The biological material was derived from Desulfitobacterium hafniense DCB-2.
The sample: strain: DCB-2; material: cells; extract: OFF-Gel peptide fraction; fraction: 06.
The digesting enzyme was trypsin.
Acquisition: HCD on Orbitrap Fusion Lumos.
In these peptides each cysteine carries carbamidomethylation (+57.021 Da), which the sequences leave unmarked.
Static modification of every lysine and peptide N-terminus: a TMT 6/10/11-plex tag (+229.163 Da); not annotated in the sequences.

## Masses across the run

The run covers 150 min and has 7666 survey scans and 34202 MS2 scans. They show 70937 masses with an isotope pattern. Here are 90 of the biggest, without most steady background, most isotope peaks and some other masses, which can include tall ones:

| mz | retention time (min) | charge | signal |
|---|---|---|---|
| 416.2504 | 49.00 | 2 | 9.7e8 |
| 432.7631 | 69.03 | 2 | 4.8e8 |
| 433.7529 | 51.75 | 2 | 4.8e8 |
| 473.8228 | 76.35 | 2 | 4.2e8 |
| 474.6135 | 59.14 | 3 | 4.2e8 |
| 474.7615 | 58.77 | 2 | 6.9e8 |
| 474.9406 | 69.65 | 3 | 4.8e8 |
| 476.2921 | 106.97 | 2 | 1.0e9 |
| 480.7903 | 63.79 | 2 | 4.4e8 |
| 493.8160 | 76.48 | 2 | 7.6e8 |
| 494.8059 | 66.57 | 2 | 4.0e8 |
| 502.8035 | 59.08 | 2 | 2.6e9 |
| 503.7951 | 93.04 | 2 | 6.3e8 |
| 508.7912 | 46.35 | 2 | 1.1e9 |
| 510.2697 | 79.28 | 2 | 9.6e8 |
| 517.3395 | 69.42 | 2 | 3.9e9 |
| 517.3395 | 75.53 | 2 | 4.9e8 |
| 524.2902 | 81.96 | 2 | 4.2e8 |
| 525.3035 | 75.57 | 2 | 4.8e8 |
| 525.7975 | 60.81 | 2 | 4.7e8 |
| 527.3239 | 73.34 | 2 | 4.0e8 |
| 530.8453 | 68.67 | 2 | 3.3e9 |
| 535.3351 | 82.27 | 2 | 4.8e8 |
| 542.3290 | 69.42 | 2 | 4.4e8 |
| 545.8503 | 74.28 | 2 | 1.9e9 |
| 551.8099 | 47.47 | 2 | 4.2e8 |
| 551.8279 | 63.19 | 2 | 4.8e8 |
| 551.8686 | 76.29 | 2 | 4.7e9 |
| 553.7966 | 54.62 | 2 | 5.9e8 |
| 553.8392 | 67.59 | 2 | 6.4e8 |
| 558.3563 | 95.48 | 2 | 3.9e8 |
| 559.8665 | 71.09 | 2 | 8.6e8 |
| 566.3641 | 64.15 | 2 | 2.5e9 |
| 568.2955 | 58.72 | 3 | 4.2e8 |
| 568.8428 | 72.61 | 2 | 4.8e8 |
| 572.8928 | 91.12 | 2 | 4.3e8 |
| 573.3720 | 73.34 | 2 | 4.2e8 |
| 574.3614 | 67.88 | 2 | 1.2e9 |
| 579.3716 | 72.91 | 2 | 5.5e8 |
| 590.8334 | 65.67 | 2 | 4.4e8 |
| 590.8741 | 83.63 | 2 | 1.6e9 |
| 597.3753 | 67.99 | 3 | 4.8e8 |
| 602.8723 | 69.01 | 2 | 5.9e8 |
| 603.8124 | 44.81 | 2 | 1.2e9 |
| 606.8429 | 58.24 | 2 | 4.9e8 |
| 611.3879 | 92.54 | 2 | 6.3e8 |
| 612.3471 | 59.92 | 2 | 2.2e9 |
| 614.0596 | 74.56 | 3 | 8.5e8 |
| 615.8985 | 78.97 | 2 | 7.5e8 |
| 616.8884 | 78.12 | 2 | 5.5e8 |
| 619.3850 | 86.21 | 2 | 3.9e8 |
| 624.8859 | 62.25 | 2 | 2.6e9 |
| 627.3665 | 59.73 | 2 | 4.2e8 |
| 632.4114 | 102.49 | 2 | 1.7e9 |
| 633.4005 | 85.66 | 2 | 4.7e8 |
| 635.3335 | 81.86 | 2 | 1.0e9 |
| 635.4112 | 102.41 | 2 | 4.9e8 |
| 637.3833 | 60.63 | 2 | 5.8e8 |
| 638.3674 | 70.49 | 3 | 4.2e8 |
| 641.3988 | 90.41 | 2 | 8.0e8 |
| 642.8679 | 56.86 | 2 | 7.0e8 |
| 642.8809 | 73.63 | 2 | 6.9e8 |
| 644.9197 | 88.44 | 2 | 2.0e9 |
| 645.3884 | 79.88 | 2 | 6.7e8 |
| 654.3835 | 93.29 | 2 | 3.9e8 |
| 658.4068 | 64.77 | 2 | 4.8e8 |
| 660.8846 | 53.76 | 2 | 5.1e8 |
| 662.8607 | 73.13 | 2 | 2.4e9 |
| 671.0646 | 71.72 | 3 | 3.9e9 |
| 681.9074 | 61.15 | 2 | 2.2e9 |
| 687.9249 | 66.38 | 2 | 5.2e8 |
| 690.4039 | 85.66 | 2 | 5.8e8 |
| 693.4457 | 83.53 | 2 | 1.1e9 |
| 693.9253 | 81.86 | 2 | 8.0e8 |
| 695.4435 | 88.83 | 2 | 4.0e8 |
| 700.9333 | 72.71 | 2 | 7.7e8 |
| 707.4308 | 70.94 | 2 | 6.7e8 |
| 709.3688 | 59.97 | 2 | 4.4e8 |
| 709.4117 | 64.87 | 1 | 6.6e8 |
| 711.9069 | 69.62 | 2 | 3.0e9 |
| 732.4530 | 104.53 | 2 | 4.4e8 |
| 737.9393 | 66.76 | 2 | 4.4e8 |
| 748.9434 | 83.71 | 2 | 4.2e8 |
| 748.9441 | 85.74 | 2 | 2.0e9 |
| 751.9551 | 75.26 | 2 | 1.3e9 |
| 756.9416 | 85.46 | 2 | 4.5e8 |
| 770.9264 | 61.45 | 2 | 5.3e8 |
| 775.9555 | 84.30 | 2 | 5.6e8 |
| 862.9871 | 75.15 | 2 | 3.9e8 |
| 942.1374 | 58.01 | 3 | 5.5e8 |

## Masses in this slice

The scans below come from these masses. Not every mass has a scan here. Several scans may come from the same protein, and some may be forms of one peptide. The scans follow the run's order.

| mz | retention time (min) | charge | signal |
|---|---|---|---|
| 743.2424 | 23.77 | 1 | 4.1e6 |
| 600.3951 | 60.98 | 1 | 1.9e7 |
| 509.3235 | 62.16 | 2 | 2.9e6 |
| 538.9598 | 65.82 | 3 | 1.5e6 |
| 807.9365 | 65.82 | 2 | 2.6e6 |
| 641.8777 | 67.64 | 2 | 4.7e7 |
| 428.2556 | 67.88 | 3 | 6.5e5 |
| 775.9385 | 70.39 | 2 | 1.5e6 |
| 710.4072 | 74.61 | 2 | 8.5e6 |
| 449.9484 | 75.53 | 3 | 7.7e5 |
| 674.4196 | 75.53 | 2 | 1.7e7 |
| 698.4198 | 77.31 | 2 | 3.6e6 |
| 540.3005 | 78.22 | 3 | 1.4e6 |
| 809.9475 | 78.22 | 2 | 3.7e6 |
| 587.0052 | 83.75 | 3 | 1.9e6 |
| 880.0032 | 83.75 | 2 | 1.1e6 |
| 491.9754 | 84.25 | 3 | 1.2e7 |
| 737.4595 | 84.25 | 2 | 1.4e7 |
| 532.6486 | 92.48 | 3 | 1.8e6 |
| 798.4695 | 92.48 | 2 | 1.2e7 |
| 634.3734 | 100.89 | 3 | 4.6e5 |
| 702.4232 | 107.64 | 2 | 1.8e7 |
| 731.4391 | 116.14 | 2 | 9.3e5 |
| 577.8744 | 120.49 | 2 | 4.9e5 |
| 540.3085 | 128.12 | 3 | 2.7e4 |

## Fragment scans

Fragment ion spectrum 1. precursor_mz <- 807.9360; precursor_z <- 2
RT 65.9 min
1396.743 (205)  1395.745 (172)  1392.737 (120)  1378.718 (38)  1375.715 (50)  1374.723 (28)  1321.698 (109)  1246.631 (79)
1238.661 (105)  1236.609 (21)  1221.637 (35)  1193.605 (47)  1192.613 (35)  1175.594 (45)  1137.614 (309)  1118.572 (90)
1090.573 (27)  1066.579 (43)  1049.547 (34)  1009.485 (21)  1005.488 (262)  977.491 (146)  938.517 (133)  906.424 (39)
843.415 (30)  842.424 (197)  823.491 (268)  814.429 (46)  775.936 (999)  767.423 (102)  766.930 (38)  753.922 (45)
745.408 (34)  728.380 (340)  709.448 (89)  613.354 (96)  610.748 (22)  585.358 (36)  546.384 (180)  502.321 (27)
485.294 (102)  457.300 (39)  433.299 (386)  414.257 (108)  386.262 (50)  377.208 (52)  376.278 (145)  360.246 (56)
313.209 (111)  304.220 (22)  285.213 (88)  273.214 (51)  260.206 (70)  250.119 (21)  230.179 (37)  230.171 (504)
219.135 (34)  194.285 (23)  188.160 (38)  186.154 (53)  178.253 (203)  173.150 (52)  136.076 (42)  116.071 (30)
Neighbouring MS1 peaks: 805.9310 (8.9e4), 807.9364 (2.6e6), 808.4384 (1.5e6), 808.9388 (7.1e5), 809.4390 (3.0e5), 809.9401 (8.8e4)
Top candidate: M[+15.9949]TAQDNYIGK - 99%
Protein: Phage-like element pbsx protein XkdK (Dhaf_4803, B8FZ46)
Identified fragments: {"imm. Y": 136.076, "tag ion": 230.171, "y1": 376.278, "b1": 377.208, "b2-CH4SO": 414.257, "y2": 433.299, "b3-CH4SO": 485.294, "y3": 546.384, "b4-CH4SO": 613.354, "y4": 709.448, "b5-CH4SO": 728.380, "precursor-CH4SO^2": 775.936, "y5": 823.491, "b6-CH4SO": 842.424, "b6": 906.424, "y6": 938.517, "b7-CH4SO": 1005.488, "y7-NH3": 1049.547, "y7": 1066.579, "b8-CH4SO": 1118.572, "y8": 1137.614, "b9-CH4SO": 1175.594, "y9-NH3": 1221.637, "y9": 1238.661}

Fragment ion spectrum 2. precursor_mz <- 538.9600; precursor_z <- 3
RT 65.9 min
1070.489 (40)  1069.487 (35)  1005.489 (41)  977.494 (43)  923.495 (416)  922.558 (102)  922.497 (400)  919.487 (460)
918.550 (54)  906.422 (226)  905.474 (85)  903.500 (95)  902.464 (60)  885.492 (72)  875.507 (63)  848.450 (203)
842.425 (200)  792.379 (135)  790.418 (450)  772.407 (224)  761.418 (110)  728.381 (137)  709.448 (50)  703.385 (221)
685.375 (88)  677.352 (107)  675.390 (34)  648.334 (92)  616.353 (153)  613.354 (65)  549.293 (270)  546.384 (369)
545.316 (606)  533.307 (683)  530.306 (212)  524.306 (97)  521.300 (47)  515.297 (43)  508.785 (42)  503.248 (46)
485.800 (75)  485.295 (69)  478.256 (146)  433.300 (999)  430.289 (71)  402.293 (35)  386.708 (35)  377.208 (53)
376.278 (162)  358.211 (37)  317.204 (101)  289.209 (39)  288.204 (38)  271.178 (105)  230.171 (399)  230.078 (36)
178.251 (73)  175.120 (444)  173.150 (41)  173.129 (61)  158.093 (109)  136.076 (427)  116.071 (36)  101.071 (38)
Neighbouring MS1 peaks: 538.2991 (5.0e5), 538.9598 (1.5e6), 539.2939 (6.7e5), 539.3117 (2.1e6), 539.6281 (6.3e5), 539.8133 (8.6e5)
The same neutral mass as scan 1, in a different charge state and at about the same time. The peaks in common include scan 1's b1, b6, y1, y2, y3 and y4.
Top candidate: M[+15.9949]TAQDNYIGK - 99%
Protein: Phage-like element pbsx protein XkdK (Dhaf_4803, B8FZ46)
Identified fragments: {"imm. Q": 101.071, "imm. Y": 136.076, "tag ion": 230.171, "y1": 376.278, "b1": 377.208, "y2": 433.300, "b2": 478.256, "b3-CH4SO": 485.295, "a3": 521.300, "y3": 546.384, "b3": 549.293, "b4-CH4SO": 613.354, "b4": 677.352, "y4": 709.448, "b5-CH4SO": 728.381, "b5": 792.379, "b6-CH4SO": 842.425, "b6": 906.422, "b7-CH4SO": 1005.489, "b7": 1069.487, "b7+i": 1070.489}

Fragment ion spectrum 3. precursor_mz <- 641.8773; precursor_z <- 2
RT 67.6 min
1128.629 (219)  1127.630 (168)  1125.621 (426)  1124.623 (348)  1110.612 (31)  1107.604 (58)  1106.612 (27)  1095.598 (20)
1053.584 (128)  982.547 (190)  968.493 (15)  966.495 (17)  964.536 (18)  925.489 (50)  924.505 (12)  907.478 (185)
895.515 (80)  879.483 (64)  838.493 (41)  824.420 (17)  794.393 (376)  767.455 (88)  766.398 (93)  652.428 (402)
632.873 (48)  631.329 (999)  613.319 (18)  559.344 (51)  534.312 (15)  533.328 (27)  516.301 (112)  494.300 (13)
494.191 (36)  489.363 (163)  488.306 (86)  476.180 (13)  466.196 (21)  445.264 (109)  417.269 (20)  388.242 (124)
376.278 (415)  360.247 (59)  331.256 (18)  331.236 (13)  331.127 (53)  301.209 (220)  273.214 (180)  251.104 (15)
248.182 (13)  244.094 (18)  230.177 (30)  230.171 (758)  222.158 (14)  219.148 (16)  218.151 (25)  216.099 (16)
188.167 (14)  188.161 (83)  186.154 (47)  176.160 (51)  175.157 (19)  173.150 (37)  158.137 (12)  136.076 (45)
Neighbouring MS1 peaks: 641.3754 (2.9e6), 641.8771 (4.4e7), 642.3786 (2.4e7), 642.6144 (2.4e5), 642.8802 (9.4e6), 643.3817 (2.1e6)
Top candidate: ASGADYIK - 99%
Protein: Deoxyribose-phosphate aldolase (deoC, B8FUK9)
Identified fragments: {"imm. Y": 136.076, "internal-SGA": 216.099, "tag ion": 230.171, "internal-GAD": 244.094, "a1": 273.214, "b1": 301.209, "internal-SGAD": 331.127, "a2": 360.247, "y1": 376.278, "b2": 388.242, "a3": 417.269, "b3": 445.264, "a4": 488.306, "y2": 489.363, "b4": 516.301, "b5-H2O": 613.319, "b5": 631.329, "precursor-H2O^2": 632.873, "y3": 652.428, "a6": 766.398, "y4": 767.455, "b6": 794.393, "y5": 838.493, "a7": 879.483, "y6": 895.515, "b7": 907.478, "y7-H2O": 964.536, "y7": 982.547}

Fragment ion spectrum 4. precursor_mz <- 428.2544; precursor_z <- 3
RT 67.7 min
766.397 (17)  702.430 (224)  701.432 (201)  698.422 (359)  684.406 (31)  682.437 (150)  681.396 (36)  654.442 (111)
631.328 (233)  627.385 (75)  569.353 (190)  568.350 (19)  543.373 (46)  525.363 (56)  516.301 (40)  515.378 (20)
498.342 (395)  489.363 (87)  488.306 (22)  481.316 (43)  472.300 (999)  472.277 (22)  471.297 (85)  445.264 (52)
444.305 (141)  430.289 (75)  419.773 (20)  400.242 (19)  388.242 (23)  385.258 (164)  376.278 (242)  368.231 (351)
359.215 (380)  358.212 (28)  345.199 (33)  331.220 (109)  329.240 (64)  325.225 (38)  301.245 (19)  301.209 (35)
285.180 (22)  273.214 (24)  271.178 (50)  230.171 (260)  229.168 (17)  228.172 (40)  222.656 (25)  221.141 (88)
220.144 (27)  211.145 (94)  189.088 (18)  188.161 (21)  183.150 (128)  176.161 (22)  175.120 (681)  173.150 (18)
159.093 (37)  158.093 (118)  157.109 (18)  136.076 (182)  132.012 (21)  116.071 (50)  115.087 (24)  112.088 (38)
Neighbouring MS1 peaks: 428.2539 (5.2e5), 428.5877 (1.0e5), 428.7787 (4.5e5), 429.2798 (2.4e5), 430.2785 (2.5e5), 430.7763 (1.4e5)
Same neutral mass as scan 3, at another charge and at about the same time. Recurring here: that scan's b1, b2, b3, b4, b5, y1 and y2.
Top candidate: ASGADYIK - 90%
Protein: Deoxyribose-phosphate aldolase (deoC, B8FUK9)
Identified fragments: {"imm. Y": 136.076, "tag ion": 230.171, "a1": 273.214, "b1": 301.209, "y1": 376.278, "b2": 388.242, "b3": 445.264, "a4": 488.306, "y2": 489.363, "b4": 516.301, "b5": 631.328}

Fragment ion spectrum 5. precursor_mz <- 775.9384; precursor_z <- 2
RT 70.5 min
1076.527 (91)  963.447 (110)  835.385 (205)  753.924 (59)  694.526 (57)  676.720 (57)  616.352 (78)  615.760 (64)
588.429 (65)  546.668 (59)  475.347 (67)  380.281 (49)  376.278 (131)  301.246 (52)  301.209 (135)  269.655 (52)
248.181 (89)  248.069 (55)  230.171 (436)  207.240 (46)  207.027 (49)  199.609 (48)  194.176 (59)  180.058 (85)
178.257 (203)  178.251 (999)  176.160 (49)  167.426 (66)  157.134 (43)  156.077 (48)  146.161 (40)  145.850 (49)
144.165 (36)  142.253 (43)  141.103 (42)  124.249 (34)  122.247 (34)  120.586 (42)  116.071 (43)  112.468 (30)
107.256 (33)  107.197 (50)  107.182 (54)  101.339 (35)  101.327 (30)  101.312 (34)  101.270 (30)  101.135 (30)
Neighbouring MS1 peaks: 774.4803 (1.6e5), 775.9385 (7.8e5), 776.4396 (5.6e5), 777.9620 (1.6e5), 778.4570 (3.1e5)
Top candidate: ATSCADQLVK - 75%
Protein: ribonucleoside-diphosphate reductase (Dhaf_3227, B8G1J3), if the peptide is right
Identified fragments: {"tag ion": 230.171, "b1": 301.209, "y1": 376.278, "y2": 475.347, "y3": 588.429, "b6": 835.385, "b7": 963.447, "b8": 1076.527}

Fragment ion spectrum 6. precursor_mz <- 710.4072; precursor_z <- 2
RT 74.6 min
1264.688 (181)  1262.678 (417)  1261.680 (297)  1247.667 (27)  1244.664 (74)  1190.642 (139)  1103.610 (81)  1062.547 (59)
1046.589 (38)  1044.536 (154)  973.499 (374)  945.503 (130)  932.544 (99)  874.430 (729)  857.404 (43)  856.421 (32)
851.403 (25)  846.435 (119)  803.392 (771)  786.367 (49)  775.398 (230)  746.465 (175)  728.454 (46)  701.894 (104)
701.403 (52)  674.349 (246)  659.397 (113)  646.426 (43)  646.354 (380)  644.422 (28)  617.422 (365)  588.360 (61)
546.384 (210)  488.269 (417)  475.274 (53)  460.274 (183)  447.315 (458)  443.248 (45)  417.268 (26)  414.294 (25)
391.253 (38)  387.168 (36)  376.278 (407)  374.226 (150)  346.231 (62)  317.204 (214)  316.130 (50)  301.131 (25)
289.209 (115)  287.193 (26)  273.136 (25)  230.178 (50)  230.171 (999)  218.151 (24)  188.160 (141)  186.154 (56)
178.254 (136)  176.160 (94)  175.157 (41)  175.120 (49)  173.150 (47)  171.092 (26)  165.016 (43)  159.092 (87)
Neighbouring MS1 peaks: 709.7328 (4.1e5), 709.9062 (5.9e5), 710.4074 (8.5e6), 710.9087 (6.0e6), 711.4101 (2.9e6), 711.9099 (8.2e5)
Top candidate: SGNWEAVAK - 99%
Protein: Deoxyribose-phosphate aldolase (deoC, B8FUK9)
Identified fragments: {"imm. W": 159.092, "tag ion": 230.171, "internal-NW-CO": 273.136, "a1": 289.209, "internal-NW": 301.131, "internal-WE": 316.130, "b1": 317.204, "a2": 346.231, "b2": 374.226, "y1": 376.278, "internal-WEA": 387.168, "y2": 447.315, "a3": 460.274, "b3": 488.269, "y3": 546.384, "y4": 617.422, "a4": 646.354, "b4": 674.349, "precursor-H2O^2": 701.403, "precursor-NH3^2": 701.894, "y5-H2O": 728.454, "y5": 746.465, "a5": 775.398, "b5-NH3": 786.367, "b5": 803.392, "a6": 846.435, "b6-H2O": 856.421, "b6-NH3": 857.404, "b6": 874.430, "y6": 932.544, "a7": 945.503, "b7": 973.499, "b8": 1044.536, "y7": 1046.589, "y8": 1103.610}

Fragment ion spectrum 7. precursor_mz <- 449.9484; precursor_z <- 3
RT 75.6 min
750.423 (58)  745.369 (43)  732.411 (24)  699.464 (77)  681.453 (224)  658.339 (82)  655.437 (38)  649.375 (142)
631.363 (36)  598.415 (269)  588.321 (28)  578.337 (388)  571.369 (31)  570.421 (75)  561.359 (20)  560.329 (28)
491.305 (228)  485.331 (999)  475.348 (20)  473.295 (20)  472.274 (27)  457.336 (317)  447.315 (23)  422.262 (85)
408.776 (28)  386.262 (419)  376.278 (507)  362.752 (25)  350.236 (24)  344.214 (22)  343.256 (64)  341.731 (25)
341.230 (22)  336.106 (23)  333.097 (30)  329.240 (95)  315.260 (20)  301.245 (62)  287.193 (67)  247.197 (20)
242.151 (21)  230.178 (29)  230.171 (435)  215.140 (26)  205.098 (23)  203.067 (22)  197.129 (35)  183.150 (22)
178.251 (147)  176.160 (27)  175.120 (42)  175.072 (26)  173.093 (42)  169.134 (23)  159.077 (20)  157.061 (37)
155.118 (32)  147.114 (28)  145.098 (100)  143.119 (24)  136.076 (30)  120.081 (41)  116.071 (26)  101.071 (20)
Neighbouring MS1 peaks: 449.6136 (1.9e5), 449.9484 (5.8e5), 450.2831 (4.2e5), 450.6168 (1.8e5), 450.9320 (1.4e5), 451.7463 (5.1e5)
Top candidate: VGVITASDK - 99%
Protein: Molybdenum cofactor synthesis domain protein (Dhaf_1403, B8FNT4)
Identified fragments: {"internal-TA-CO": 145.098, "internal-AS": 159.077, "internal-TA": 173.093, "internal-SD-CO": 175.072, "internal-IT-H2O": 197.129, "internal-SD": 203.067, "internal-IT": 215.140, "tag ion": 230.171, "a1": 301.245, "b1": 329.240, "y1": 376.278, "b2": 386.262, "a3": 457.336, "y2-H2O": 473.295, "b3": 485.331, "y2": 491.305, "y3-H2O": 560.329, "a4": 570.421, "y3": 578.337, "b4": 598.415, "y4-H2O": 631.363, "y4": 649.375, "b5-H2O": 681.453, "b5": 699.464, "y5-H2O": 732.411, "y5": 750.423}

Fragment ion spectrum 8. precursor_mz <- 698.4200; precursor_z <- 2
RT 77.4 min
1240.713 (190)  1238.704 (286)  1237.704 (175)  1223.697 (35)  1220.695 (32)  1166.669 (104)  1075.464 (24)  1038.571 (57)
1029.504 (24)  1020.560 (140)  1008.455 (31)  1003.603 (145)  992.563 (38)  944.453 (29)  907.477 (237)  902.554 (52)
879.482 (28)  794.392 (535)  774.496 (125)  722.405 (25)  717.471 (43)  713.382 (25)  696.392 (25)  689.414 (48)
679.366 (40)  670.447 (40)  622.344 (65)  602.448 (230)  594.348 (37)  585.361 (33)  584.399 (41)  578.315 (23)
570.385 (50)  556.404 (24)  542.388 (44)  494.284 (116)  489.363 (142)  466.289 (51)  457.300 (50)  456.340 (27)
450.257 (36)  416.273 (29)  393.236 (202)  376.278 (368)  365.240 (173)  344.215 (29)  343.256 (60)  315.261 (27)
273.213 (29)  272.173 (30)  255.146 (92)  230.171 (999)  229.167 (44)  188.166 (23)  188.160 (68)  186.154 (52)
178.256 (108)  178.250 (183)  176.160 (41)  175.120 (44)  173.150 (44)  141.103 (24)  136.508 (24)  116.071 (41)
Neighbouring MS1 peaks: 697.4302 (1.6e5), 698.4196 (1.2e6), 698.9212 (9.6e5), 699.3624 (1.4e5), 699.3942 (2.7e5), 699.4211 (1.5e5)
Top candidate: YTQGDLIK - 99%
Protein: DNA topoisomerase (Dhaf_3236, B8G1K2)
Identified fragments: {"tag ion": 230.171, "a1": 365.240, "y1": 376.278, "b1": 393.236, "a2": 466.289, "y2": 489.363, "b2": 494.284, "a3": 594.348, "y3": 602.448, "b3": 622.344, "b4": 679.366, "precursor-H2O^2": 689.414, "y4": 717.471, "y5": 774.496, "b5": 794.392, "a6": 879.482, "y6": 902.554, "b6": 907.477, "a7": 992.563, "y7": 1003.603, "b7": 1020.560}

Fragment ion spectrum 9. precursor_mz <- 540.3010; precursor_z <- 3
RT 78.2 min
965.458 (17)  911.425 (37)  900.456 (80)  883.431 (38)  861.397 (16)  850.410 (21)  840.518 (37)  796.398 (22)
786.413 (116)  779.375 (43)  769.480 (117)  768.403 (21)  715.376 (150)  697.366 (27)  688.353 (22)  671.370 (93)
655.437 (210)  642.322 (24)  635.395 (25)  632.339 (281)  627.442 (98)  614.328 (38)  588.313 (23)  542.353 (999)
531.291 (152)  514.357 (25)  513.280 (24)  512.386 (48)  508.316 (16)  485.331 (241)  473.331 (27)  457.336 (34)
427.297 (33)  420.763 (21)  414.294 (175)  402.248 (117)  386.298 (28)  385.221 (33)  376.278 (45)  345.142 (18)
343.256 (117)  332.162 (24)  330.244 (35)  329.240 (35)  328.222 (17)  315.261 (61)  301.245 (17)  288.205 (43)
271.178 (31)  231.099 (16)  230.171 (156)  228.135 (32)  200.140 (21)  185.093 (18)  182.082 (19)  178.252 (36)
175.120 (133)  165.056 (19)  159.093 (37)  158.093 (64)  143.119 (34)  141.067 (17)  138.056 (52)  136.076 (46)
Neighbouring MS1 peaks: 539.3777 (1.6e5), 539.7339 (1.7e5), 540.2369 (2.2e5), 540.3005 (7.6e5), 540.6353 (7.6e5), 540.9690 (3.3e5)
Top candidate: LAAGINAM[+15.9949]TENLR - 99%
Protein: Methyl-accepting chemotaxis sensory transducer (Dhaf_2112, B8FS10)
Identified fragments: {"y1-NH3": 158.093, "y1": 175.120, "internal-IN-CO": 200.140, "internal-IN": 228.135, "tag ion": 230.171, "internal-TE": 231.099, "y2-NH3": 271.178, "y2": 288.205, "a1": 315.261, "b1": 343.256, "internal-TEN": 345.142, "y3-NH3": 385.221, "a2": 386.298, "y3": 402.248, "b2": 414.294, "a3": 457.336, "b3": 485.331, "y4-H2O": 513.280, "a4": 514.357, "y4": 531.291, "b4": 542.353, "y5-H2O": 614.328, "a5": 627.442, "y5": 632.339, "b5": 655.437, "y6-CH4SO": 715.376, "b6": 769.480, "y6": 779.375, "y7-CH4SO": 786.413, "b7": 840.518, "y7": 850.410, "y8-CH4SO": 900.456}

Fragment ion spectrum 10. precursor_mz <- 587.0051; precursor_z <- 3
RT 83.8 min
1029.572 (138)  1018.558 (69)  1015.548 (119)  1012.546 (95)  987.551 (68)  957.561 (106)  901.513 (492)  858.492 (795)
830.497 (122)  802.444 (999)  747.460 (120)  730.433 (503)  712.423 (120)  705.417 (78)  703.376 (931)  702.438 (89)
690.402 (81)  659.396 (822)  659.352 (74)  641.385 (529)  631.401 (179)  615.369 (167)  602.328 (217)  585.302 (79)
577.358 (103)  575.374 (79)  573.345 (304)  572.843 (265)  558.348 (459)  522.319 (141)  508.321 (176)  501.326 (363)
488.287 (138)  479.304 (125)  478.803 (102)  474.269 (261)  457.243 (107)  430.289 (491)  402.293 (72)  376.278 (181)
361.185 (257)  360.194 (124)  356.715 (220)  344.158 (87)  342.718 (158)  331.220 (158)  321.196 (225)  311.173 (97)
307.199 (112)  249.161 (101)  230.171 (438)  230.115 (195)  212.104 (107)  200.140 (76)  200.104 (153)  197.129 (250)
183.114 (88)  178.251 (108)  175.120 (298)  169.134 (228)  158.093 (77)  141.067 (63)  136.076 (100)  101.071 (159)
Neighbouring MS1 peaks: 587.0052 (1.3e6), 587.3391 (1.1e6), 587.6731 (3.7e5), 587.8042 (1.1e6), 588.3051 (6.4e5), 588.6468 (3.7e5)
Top candidate: TVAGTAQVVTQLGER - 99%
Protein: Methyl-accepting chemotaxis sensory transducer (Dhaf_2112, B8FS10)
Identified fragments: {"imm. Q": 101.071, "y1-NH3": 158.093, "y1": 175.120, "internal-AQ": 200.104, "internal-TQ-H2O": 212.104, "internal-TQ": 230.115, "tag ion": 230.171, "b1": 331.220, "y3-NH3": 344.158, "y3": 361.185, "a2": 402.293, "b2": 430.289, "y4-NH3": 457.243, "y4": 474.269, "b3": 501.326, "b4": 558.348, "y5-NH3": 585.302, "y5": 602.328, "a5": 631.401, "b5-H2O": 641.385, "b5": 659.396, "a6": 702.438, "y6": 703.376, "b6-H2O": 712.423, "b6": 730.433, "y7": 802.444, "a7": 830.497, "b7": 858.492, "y8": 901.513, "b8": 957.561, "y9-NH3": 1012.546, "y9": 1029.572}

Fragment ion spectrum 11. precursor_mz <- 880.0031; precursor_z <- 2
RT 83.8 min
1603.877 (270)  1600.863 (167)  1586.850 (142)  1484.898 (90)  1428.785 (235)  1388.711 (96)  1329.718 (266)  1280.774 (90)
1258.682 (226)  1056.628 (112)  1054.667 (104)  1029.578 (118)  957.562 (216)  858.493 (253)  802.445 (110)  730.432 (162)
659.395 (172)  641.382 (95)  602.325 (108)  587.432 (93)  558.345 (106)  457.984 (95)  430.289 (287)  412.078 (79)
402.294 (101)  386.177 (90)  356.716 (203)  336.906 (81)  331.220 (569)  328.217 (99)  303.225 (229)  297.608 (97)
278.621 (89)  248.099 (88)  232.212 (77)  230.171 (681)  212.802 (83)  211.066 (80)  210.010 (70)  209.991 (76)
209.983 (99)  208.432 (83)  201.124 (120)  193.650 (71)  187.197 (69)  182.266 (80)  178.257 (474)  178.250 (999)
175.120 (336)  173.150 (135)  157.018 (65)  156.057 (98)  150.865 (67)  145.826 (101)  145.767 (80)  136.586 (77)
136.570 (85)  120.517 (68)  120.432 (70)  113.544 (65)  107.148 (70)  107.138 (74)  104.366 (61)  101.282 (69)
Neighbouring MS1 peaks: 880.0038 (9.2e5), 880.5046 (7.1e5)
Same neutral mass as scan 10, in a different charge state and at about the same time. Recurring here: scan 10's b5, b6, b7, b8, y1, y5, y7 and y9.
Top candidate: TVAGTAQVVTQLGER - 99%
Protein: Methyl-accepting chemotaxis sensory transducer (Dhaf_2112, B8FS10)
Identified fragments: {"y1": 175.120, "tag ion": 230.171, "a1": 303.225, "b1": 331.220, "a2": 402.294, "b2": 430.289, "b4": 558.345, "y5": 602.325, "b5-H2O": 641.382, "b5": 659.395, "b6": 730.432, "y7": 802.445, "b7": 858.493, "b8": 957.562, "y9": 1029.578, "b9": 1056.628, "y12": 1258.682, "y13": 1329.718, "y14": 1428.785}

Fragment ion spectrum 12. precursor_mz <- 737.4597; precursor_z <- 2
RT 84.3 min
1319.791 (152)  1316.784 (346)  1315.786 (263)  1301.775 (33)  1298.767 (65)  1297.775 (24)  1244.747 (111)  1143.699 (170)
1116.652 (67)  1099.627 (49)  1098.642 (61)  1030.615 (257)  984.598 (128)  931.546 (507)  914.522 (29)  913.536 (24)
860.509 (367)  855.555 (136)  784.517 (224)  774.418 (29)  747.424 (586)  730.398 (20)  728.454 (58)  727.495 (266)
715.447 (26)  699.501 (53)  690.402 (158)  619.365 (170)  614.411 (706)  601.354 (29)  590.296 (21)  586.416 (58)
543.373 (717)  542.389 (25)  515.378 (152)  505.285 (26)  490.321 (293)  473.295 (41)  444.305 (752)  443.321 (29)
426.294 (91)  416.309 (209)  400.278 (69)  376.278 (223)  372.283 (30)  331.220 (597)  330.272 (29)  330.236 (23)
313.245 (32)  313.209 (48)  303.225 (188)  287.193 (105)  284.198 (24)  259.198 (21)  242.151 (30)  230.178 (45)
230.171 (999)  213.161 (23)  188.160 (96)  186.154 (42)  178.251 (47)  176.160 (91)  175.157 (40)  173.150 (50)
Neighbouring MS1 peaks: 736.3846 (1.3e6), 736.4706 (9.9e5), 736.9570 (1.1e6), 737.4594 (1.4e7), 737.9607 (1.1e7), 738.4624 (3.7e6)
Top candidate: TLVALGAENK - 99%
Protein: Transketolase central region (Dhaf_4744, B8FYY7)
Identified fragments: {"internal-LV": 213.161, "tag ion": 230.171, "internal-ALG": 242.151, "internal-LVA": 284.198, "a1": 303.225, "b1": 331.220, "y1": 376.278, "a2": 416.309, "b2-H2O": 426.294, "b2": 444.305, "y2-NH3": 473.295, "y2": 490.321, "a3": 515.378, "b3": 543.373, "a4": 586.416, "y3-H2O": 601.354, "b4": 614.411, "y3": 619.365, "y4": 690.402, "a5": 699.501, "b5": 727.495, "precursor-H2O^2": 728.454, "y5-NH3": 730.398, "y5": 747.424, "b6": 784.517, "b7": 855.555, "y6": 860.509, "y7-H2O": 913.536, "y7-NH3": 914.522, "y7": 931.546, "b8": 984.598, "y8": 1030.615, "b9": 1098.642, "y9": 1143.699}

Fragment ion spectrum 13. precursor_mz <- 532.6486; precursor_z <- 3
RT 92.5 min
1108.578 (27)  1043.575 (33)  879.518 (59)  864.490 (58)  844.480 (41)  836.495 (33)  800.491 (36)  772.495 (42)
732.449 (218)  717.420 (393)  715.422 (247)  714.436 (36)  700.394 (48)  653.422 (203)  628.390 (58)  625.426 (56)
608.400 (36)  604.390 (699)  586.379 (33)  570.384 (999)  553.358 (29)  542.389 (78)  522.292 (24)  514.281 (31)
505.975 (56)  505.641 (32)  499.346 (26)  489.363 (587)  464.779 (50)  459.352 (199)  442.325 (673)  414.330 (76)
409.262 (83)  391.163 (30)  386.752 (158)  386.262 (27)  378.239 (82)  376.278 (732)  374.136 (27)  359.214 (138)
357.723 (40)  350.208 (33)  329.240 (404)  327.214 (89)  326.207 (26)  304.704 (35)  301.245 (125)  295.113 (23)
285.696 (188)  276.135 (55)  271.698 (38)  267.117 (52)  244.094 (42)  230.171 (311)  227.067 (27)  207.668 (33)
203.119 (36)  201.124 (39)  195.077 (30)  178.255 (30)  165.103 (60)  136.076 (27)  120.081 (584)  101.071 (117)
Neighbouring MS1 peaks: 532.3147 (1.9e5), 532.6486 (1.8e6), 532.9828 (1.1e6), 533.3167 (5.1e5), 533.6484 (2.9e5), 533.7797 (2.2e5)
Top candidate: VIQM[+15.9949]FQDIK - 99%
Protein: Citrate synthase (Dhaf_0903, B8FY79)
Identified fragments: {"imm. Q": 101.071, "imm. F": 120.081, "tag ion": 230.171, "internal-QD": 244.094, "internal-M[+15.9949]F-CO": 267.117, "internal-FQ": 276.135, "internal-M[+15.9949]F": 295.113, "a1": 301.245, "b1": 329.240, "y4-H2O^2": 357.723, "y1": 376.278, "internal-FQD": 391.163, "a2": 414.330, "b2": 442.325, "y2": 489.363, "a3": 542.389, "b3-NH3": 553.358, "b3": 570.384, "y3-H2O": 586.379, "y3": 604.390, "b4-CH4SO": 653.422, "b4-NH3": 700.394, "y4-H2O": 714.436, "y4-NH3": 715.422, "b4": 717.420, "y4": 732.449, "b5-CH4SO": 800.491, "a5": 836.495, "b5": 864.490, "y5": 879.518, "b7-CH4SO": 1043.575}

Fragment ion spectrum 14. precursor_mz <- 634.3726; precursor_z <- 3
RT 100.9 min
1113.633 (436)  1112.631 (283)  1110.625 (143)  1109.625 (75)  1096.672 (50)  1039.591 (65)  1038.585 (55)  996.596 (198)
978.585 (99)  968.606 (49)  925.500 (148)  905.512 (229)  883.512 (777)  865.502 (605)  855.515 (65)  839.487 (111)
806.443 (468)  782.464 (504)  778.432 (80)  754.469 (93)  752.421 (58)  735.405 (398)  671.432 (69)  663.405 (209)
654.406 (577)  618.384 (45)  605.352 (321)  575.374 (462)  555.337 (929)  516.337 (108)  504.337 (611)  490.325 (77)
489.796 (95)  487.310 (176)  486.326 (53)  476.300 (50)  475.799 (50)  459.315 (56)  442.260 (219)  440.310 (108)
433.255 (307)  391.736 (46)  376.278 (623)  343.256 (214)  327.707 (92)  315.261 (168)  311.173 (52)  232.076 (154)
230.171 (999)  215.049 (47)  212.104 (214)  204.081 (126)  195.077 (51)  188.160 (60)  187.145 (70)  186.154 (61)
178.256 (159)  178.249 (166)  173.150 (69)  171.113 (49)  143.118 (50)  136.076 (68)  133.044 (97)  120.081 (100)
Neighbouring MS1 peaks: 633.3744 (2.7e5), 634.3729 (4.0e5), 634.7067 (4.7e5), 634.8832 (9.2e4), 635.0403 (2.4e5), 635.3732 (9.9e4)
Top candidate: PLDVQTIVACAQK - 98%
Protein: Transketolase central region (Dhaf_4744, B8FYY7)
Identified fragments: {"imm. C(cam)": 133.044, "internal-VA-CO": 143.118, "internal-VA": 171.113, "internal-AC-CO": 204.081, "tag ion": 230.171, "internal-AC": 232.076, "y1": 376.278, "b2": 440.310, "y2-H2O": 486.326, "y2-NH3": 487.310, "y2": 504.337, "b3": 555.337, "y3": 575.374, "b4": 654.406, "y4": 735.405, "a5": 754.469, "b5": 782.464, "y5": 806.443, "a6": 855.515, "b6-H2O": 865.502, "b6": 883.512, "y6": 905.512, "a7": 968.606, "b7-H2O": 978.585, "b7": 996.596}

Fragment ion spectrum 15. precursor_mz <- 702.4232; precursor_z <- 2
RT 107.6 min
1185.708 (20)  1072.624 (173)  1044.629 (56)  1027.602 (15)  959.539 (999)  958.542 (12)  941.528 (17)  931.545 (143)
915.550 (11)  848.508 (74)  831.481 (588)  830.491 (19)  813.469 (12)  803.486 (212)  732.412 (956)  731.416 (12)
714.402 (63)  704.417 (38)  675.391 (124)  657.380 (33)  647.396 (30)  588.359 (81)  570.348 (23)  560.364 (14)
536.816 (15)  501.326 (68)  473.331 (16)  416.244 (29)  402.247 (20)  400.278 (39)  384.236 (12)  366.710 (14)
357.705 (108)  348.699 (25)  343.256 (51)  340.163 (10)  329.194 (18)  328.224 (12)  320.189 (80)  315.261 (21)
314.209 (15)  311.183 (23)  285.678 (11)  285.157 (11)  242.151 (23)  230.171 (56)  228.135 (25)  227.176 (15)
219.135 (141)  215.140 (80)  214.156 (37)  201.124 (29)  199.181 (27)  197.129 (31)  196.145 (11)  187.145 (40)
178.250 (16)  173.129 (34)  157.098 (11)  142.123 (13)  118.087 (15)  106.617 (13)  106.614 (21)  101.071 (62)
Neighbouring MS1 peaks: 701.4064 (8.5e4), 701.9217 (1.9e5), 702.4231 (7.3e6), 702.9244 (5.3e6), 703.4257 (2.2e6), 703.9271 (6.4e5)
Top candidate: LGTSSGVQIITV - 99%
Protein: Deoxyribose-phosphate aldolase (deoC, B8FUK9)
Identified fragments: {"imm. Q": 101.071, "y1": 118.087, "internal-GV": 157.098, "internal-IT-CO": 187.145, "internal-IT-H2O": 197.129, "internal-II-CO": 199.181, "y2-H2O": 201.124, "internal-QI-CO": 214.156, "internal-IT": 215.140, "y2": 219.135, "internal-II": 227.176, "internal-VQ": 228.135, "tag ion": 230.171, "internal-QI": 242.151, "internal-GVQ": 285.157, "y3-H2O": 314.209, "a1": 315.261, "internal-IIT": 328.224, "b1": 343.256, "b2": 400.278, "a3": 473.331, "b3": 501.326, "a4": 560.364, "b4-H2O": 570.348, "b4": 588.359, "a5": 647.396, "b5-H2O": 657.380, "b5": 675.391, "a6": 704.417, "b6-H2O": 714.402, "b6": 732.412, "a7": 803.486, "b7-H2O": 813.469, "b7": 831.481, "a8": 931.545, "b8-H2O": 941.528, "b8": 959.539, "a9": 1044.629, "b9": 1072.624, "b10": 1185.708}

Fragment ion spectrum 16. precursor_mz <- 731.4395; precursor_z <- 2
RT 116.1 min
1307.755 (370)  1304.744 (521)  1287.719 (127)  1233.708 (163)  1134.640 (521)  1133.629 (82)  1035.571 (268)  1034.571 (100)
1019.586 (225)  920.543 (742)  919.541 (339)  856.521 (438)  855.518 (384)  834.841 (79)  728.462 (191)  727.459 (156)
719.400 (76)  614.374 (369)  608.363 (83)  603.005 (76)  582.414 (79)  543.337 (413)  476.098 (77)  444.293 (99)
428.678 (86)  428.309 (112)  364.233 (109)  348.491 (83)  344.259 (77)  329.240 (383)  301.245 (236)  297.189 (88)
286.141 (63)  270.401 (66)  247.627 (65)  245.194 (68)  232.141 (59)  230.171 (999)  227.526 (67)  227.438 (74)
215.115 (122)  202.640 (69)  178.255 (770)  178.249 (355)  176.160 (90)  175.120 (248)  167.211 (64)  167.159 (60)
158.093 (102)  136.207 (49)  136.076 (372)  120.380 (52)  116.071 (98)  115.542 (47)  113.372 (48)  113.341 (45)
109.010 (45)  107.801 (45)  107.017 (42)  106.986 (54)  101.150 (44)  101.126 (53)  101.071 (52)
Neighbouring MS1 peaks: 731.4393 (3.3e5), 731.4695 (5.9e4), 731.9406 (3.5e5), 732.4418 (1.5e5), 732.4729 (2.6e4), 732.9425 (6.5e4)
Top candidate: VVDALQYLVGR - 99%
Protein: Molybdopterin converting factor, subunit 2 (Dhaf_0984, B8FYF7)
Identified fragments: {"imm. Q": 101.071, "imm. Y": 136.076, "y1-NH3": 158.093, "y1": 175.120, "y2-NH3": 215.115, "tag ion": 230.171, "y2": 232.141, "internal-VDA": 286.141, "a1": 301.245, "b1": 329.240, "b2": 428.309, "y4": 444.293, "b3": 543.337, "b4": 614.374, "b5": 727.459, "b6": 855.518, "y8": 919.541, "y9": 1034.571, "y10": 1133.629}

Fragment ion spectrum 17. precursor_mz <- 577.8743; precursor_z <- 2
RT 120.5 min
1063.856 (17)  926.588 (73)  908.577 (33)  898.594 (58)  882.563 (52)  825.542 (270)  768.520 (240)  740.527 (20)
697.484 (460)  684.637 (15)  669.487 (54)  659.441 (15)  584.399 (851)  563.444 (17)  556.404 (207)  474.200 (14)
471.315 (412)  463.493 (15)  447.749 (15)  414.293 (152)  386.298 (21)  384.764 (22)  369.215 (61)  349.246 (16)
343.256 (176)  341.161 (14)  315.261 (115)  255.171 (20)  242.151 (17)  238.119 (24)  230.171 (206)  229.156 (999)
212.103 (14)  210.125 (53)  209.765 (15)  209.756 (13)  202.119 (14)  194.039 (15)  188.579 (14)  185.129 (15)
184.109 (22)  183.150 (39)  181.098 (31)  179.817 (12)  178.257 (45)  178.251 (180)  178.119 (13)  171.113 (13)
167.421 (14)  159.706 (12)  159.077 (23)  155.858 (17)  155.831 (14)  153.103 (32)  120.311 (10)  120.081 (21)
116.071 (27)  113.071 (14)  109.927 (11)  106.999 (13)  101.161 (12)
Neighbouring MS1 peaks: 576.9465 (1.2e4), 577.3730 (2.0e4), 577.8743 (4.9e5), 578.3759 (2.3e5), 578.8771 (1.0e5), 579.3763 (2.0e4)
Top candidate: IAGLIAGTPL - 99%
Protein: Phage-like element pbsx protein XkdK (Dhaf_4803, B8FZ46)
Identified fragments: {"internal-GT": 159.077, "internal-GL": 171.113, "internal-IA": 185.129, "y2": 229.156, "tag ion": 230.171, "internal-AGL": 242.151, "a1": 315.261, "b1": 343.256, "y4-H2O": 369.215, "a2": 386.298, "b2": 414.293, "b3": 471.315, "a4": 556.404, "b4": 584.399, "a5": 669.487, "b5": 697.484, "a6": 740.527, "b6": 768.520, "b7": 825.542, "a8": 898.594, "b8-H2O": 908.577, "b8": 926.588}

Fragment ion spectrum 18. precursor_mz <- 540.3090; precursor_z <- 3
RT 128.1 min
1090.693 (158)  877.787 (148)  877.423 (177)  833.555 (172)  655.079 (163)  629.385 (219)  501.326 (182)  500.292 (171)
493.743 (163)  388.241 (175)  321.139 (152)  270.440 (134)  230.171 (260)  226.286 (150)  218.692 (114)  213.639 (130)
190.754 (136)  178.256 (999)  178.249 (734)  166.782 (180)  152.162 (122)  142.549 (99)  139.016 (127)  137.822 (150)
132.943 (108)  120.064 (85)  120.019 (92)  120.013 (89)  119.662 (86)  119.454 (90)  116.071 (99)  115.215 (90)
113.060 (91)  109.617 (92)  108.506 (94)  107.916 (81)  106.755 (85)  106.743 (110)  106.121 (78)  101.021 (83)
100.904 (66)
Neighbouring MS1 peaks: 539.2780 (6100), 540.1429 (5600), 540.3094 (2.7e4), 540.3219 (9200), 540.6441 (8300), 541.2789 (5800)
Top candidate: not identified

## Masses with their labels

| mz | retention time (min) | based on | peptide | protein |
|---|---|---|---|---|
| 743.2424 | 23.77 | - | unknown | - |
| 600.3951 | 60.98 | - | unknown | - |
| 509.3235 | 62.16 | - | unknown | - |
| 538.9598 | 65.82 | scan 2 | M[+15.9949]TAQDNYIGK | Phage-like element pbsx protein XkdK (B8FZ46) |
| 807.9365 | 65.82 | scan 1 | M[+15.9949]TAQDNYIGK | Phage-like element pbsx protein XkdK (B8FZ46) |
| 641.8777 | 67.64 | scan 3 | ASGADYIK | deoC |
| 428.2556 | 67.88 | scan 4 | ASGADYIK | deoC |
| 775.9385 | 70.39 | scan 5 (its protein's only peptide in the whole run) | ATSCADQLVK (uncertain) | ribonucleoside-diphosphate reductase (B8G1J3), if the peptide is right (rests on one peptide) |
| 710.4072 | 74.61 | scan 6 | SGNWEAVAK | deoC |
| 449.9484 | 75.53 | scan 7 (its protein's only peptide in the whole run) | VGVITASDK | Molybdenum cofactor synthesis domain protein (B8FNT4) (rests on one peptide) |
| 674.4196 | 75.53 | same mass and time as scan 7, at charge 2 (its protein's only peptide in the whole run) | VGVITASDK | Molybdenum cofactor synthesis domain protein (B8FNT4) (rests on one peptide) |
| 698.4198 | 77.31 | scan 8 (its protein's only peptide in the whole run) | YTQGDLIK | DNA topoisomerase (B8G1K2) (rests on one peptide) |
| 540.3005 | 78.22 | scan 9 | LAAGINAM[+15.9949]TENLR | Methyl-accepting chemotaxis sensory transducer (B8FS10) |
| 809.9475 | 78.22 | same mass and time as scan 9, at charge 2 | LAAGINAM[+15.9949]TENLR | Methyl-accepting chemotaxis sensory transducer (B8FS10) |
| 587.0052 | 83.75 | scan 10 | TVAGTAQVVTQLGER | Methyl-accepting chemotaxis sensory transducer (B8FS10) |
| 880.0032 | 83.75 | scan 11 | TVAGTAQVVTQLGER | Methyl-accepting chemotaxis sensory transducer (B8FS10) |
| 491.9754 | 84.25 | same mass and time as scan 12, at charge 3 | TLVALGAENK | Transketolase central region (B8FYY7) |
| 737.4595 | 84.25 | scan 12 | TLVALGAENK | Transketolase central region (B8FYY7) |
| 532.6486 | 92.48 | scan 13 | VIQM[+15.9949]FQDIK | Citrate synthase (B8FY79) |
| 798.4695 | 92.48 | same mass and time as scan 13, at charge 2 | VIQM[+15.9949]FQDIK | Citrate synthase (B8FY79) |
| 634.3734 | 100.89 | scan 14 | PLDVQTIVACAQK | Transketolase central region (B8FYY7) |
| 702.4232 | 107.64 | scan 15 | LGTSSGVQIITV | deoC |
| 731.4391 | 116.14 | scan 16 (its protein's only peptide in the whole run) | VVDALQYLVGR | Molybdopterin converting factor, subunit 2 (B8FYF7) (rests on one peptide) |
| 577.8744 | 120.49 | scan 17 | IAGLIAGTPL | Phage-like element pbsx protein XkdK (B8FZ46) |
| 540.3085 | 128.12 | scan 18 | unknown | - |

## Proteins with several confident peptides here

- Scans 1, 2 and 17: 2 peptides of Phage-like element pbsx protein XkdK (Dhaf_4803, B8FZ46). These scans cover residues 168-177 and 256-265 of its 356 residues.
- Scans 3, 4, 6 and 15: 3 peptides of Deoxyribose-phosphate aldolase (deoC, B8FUK9). These scans cover residues 102-110, 149-156 and 207-218 of its 218 residues.
- Scans 9, 10 and 11: 2 peptides of Methyl-accepting chemotaxis sensory transducer (Dhaf_2112, B8FS10). These scans cover residues 250-262 and 369-383 of its 571 residues.
- Scans 12 and 14: 2 peptides of Transketolase central region (Dhaf_4744, B8FYY7). These scans cover residues 13-22 and 227-239 of its 311 residues.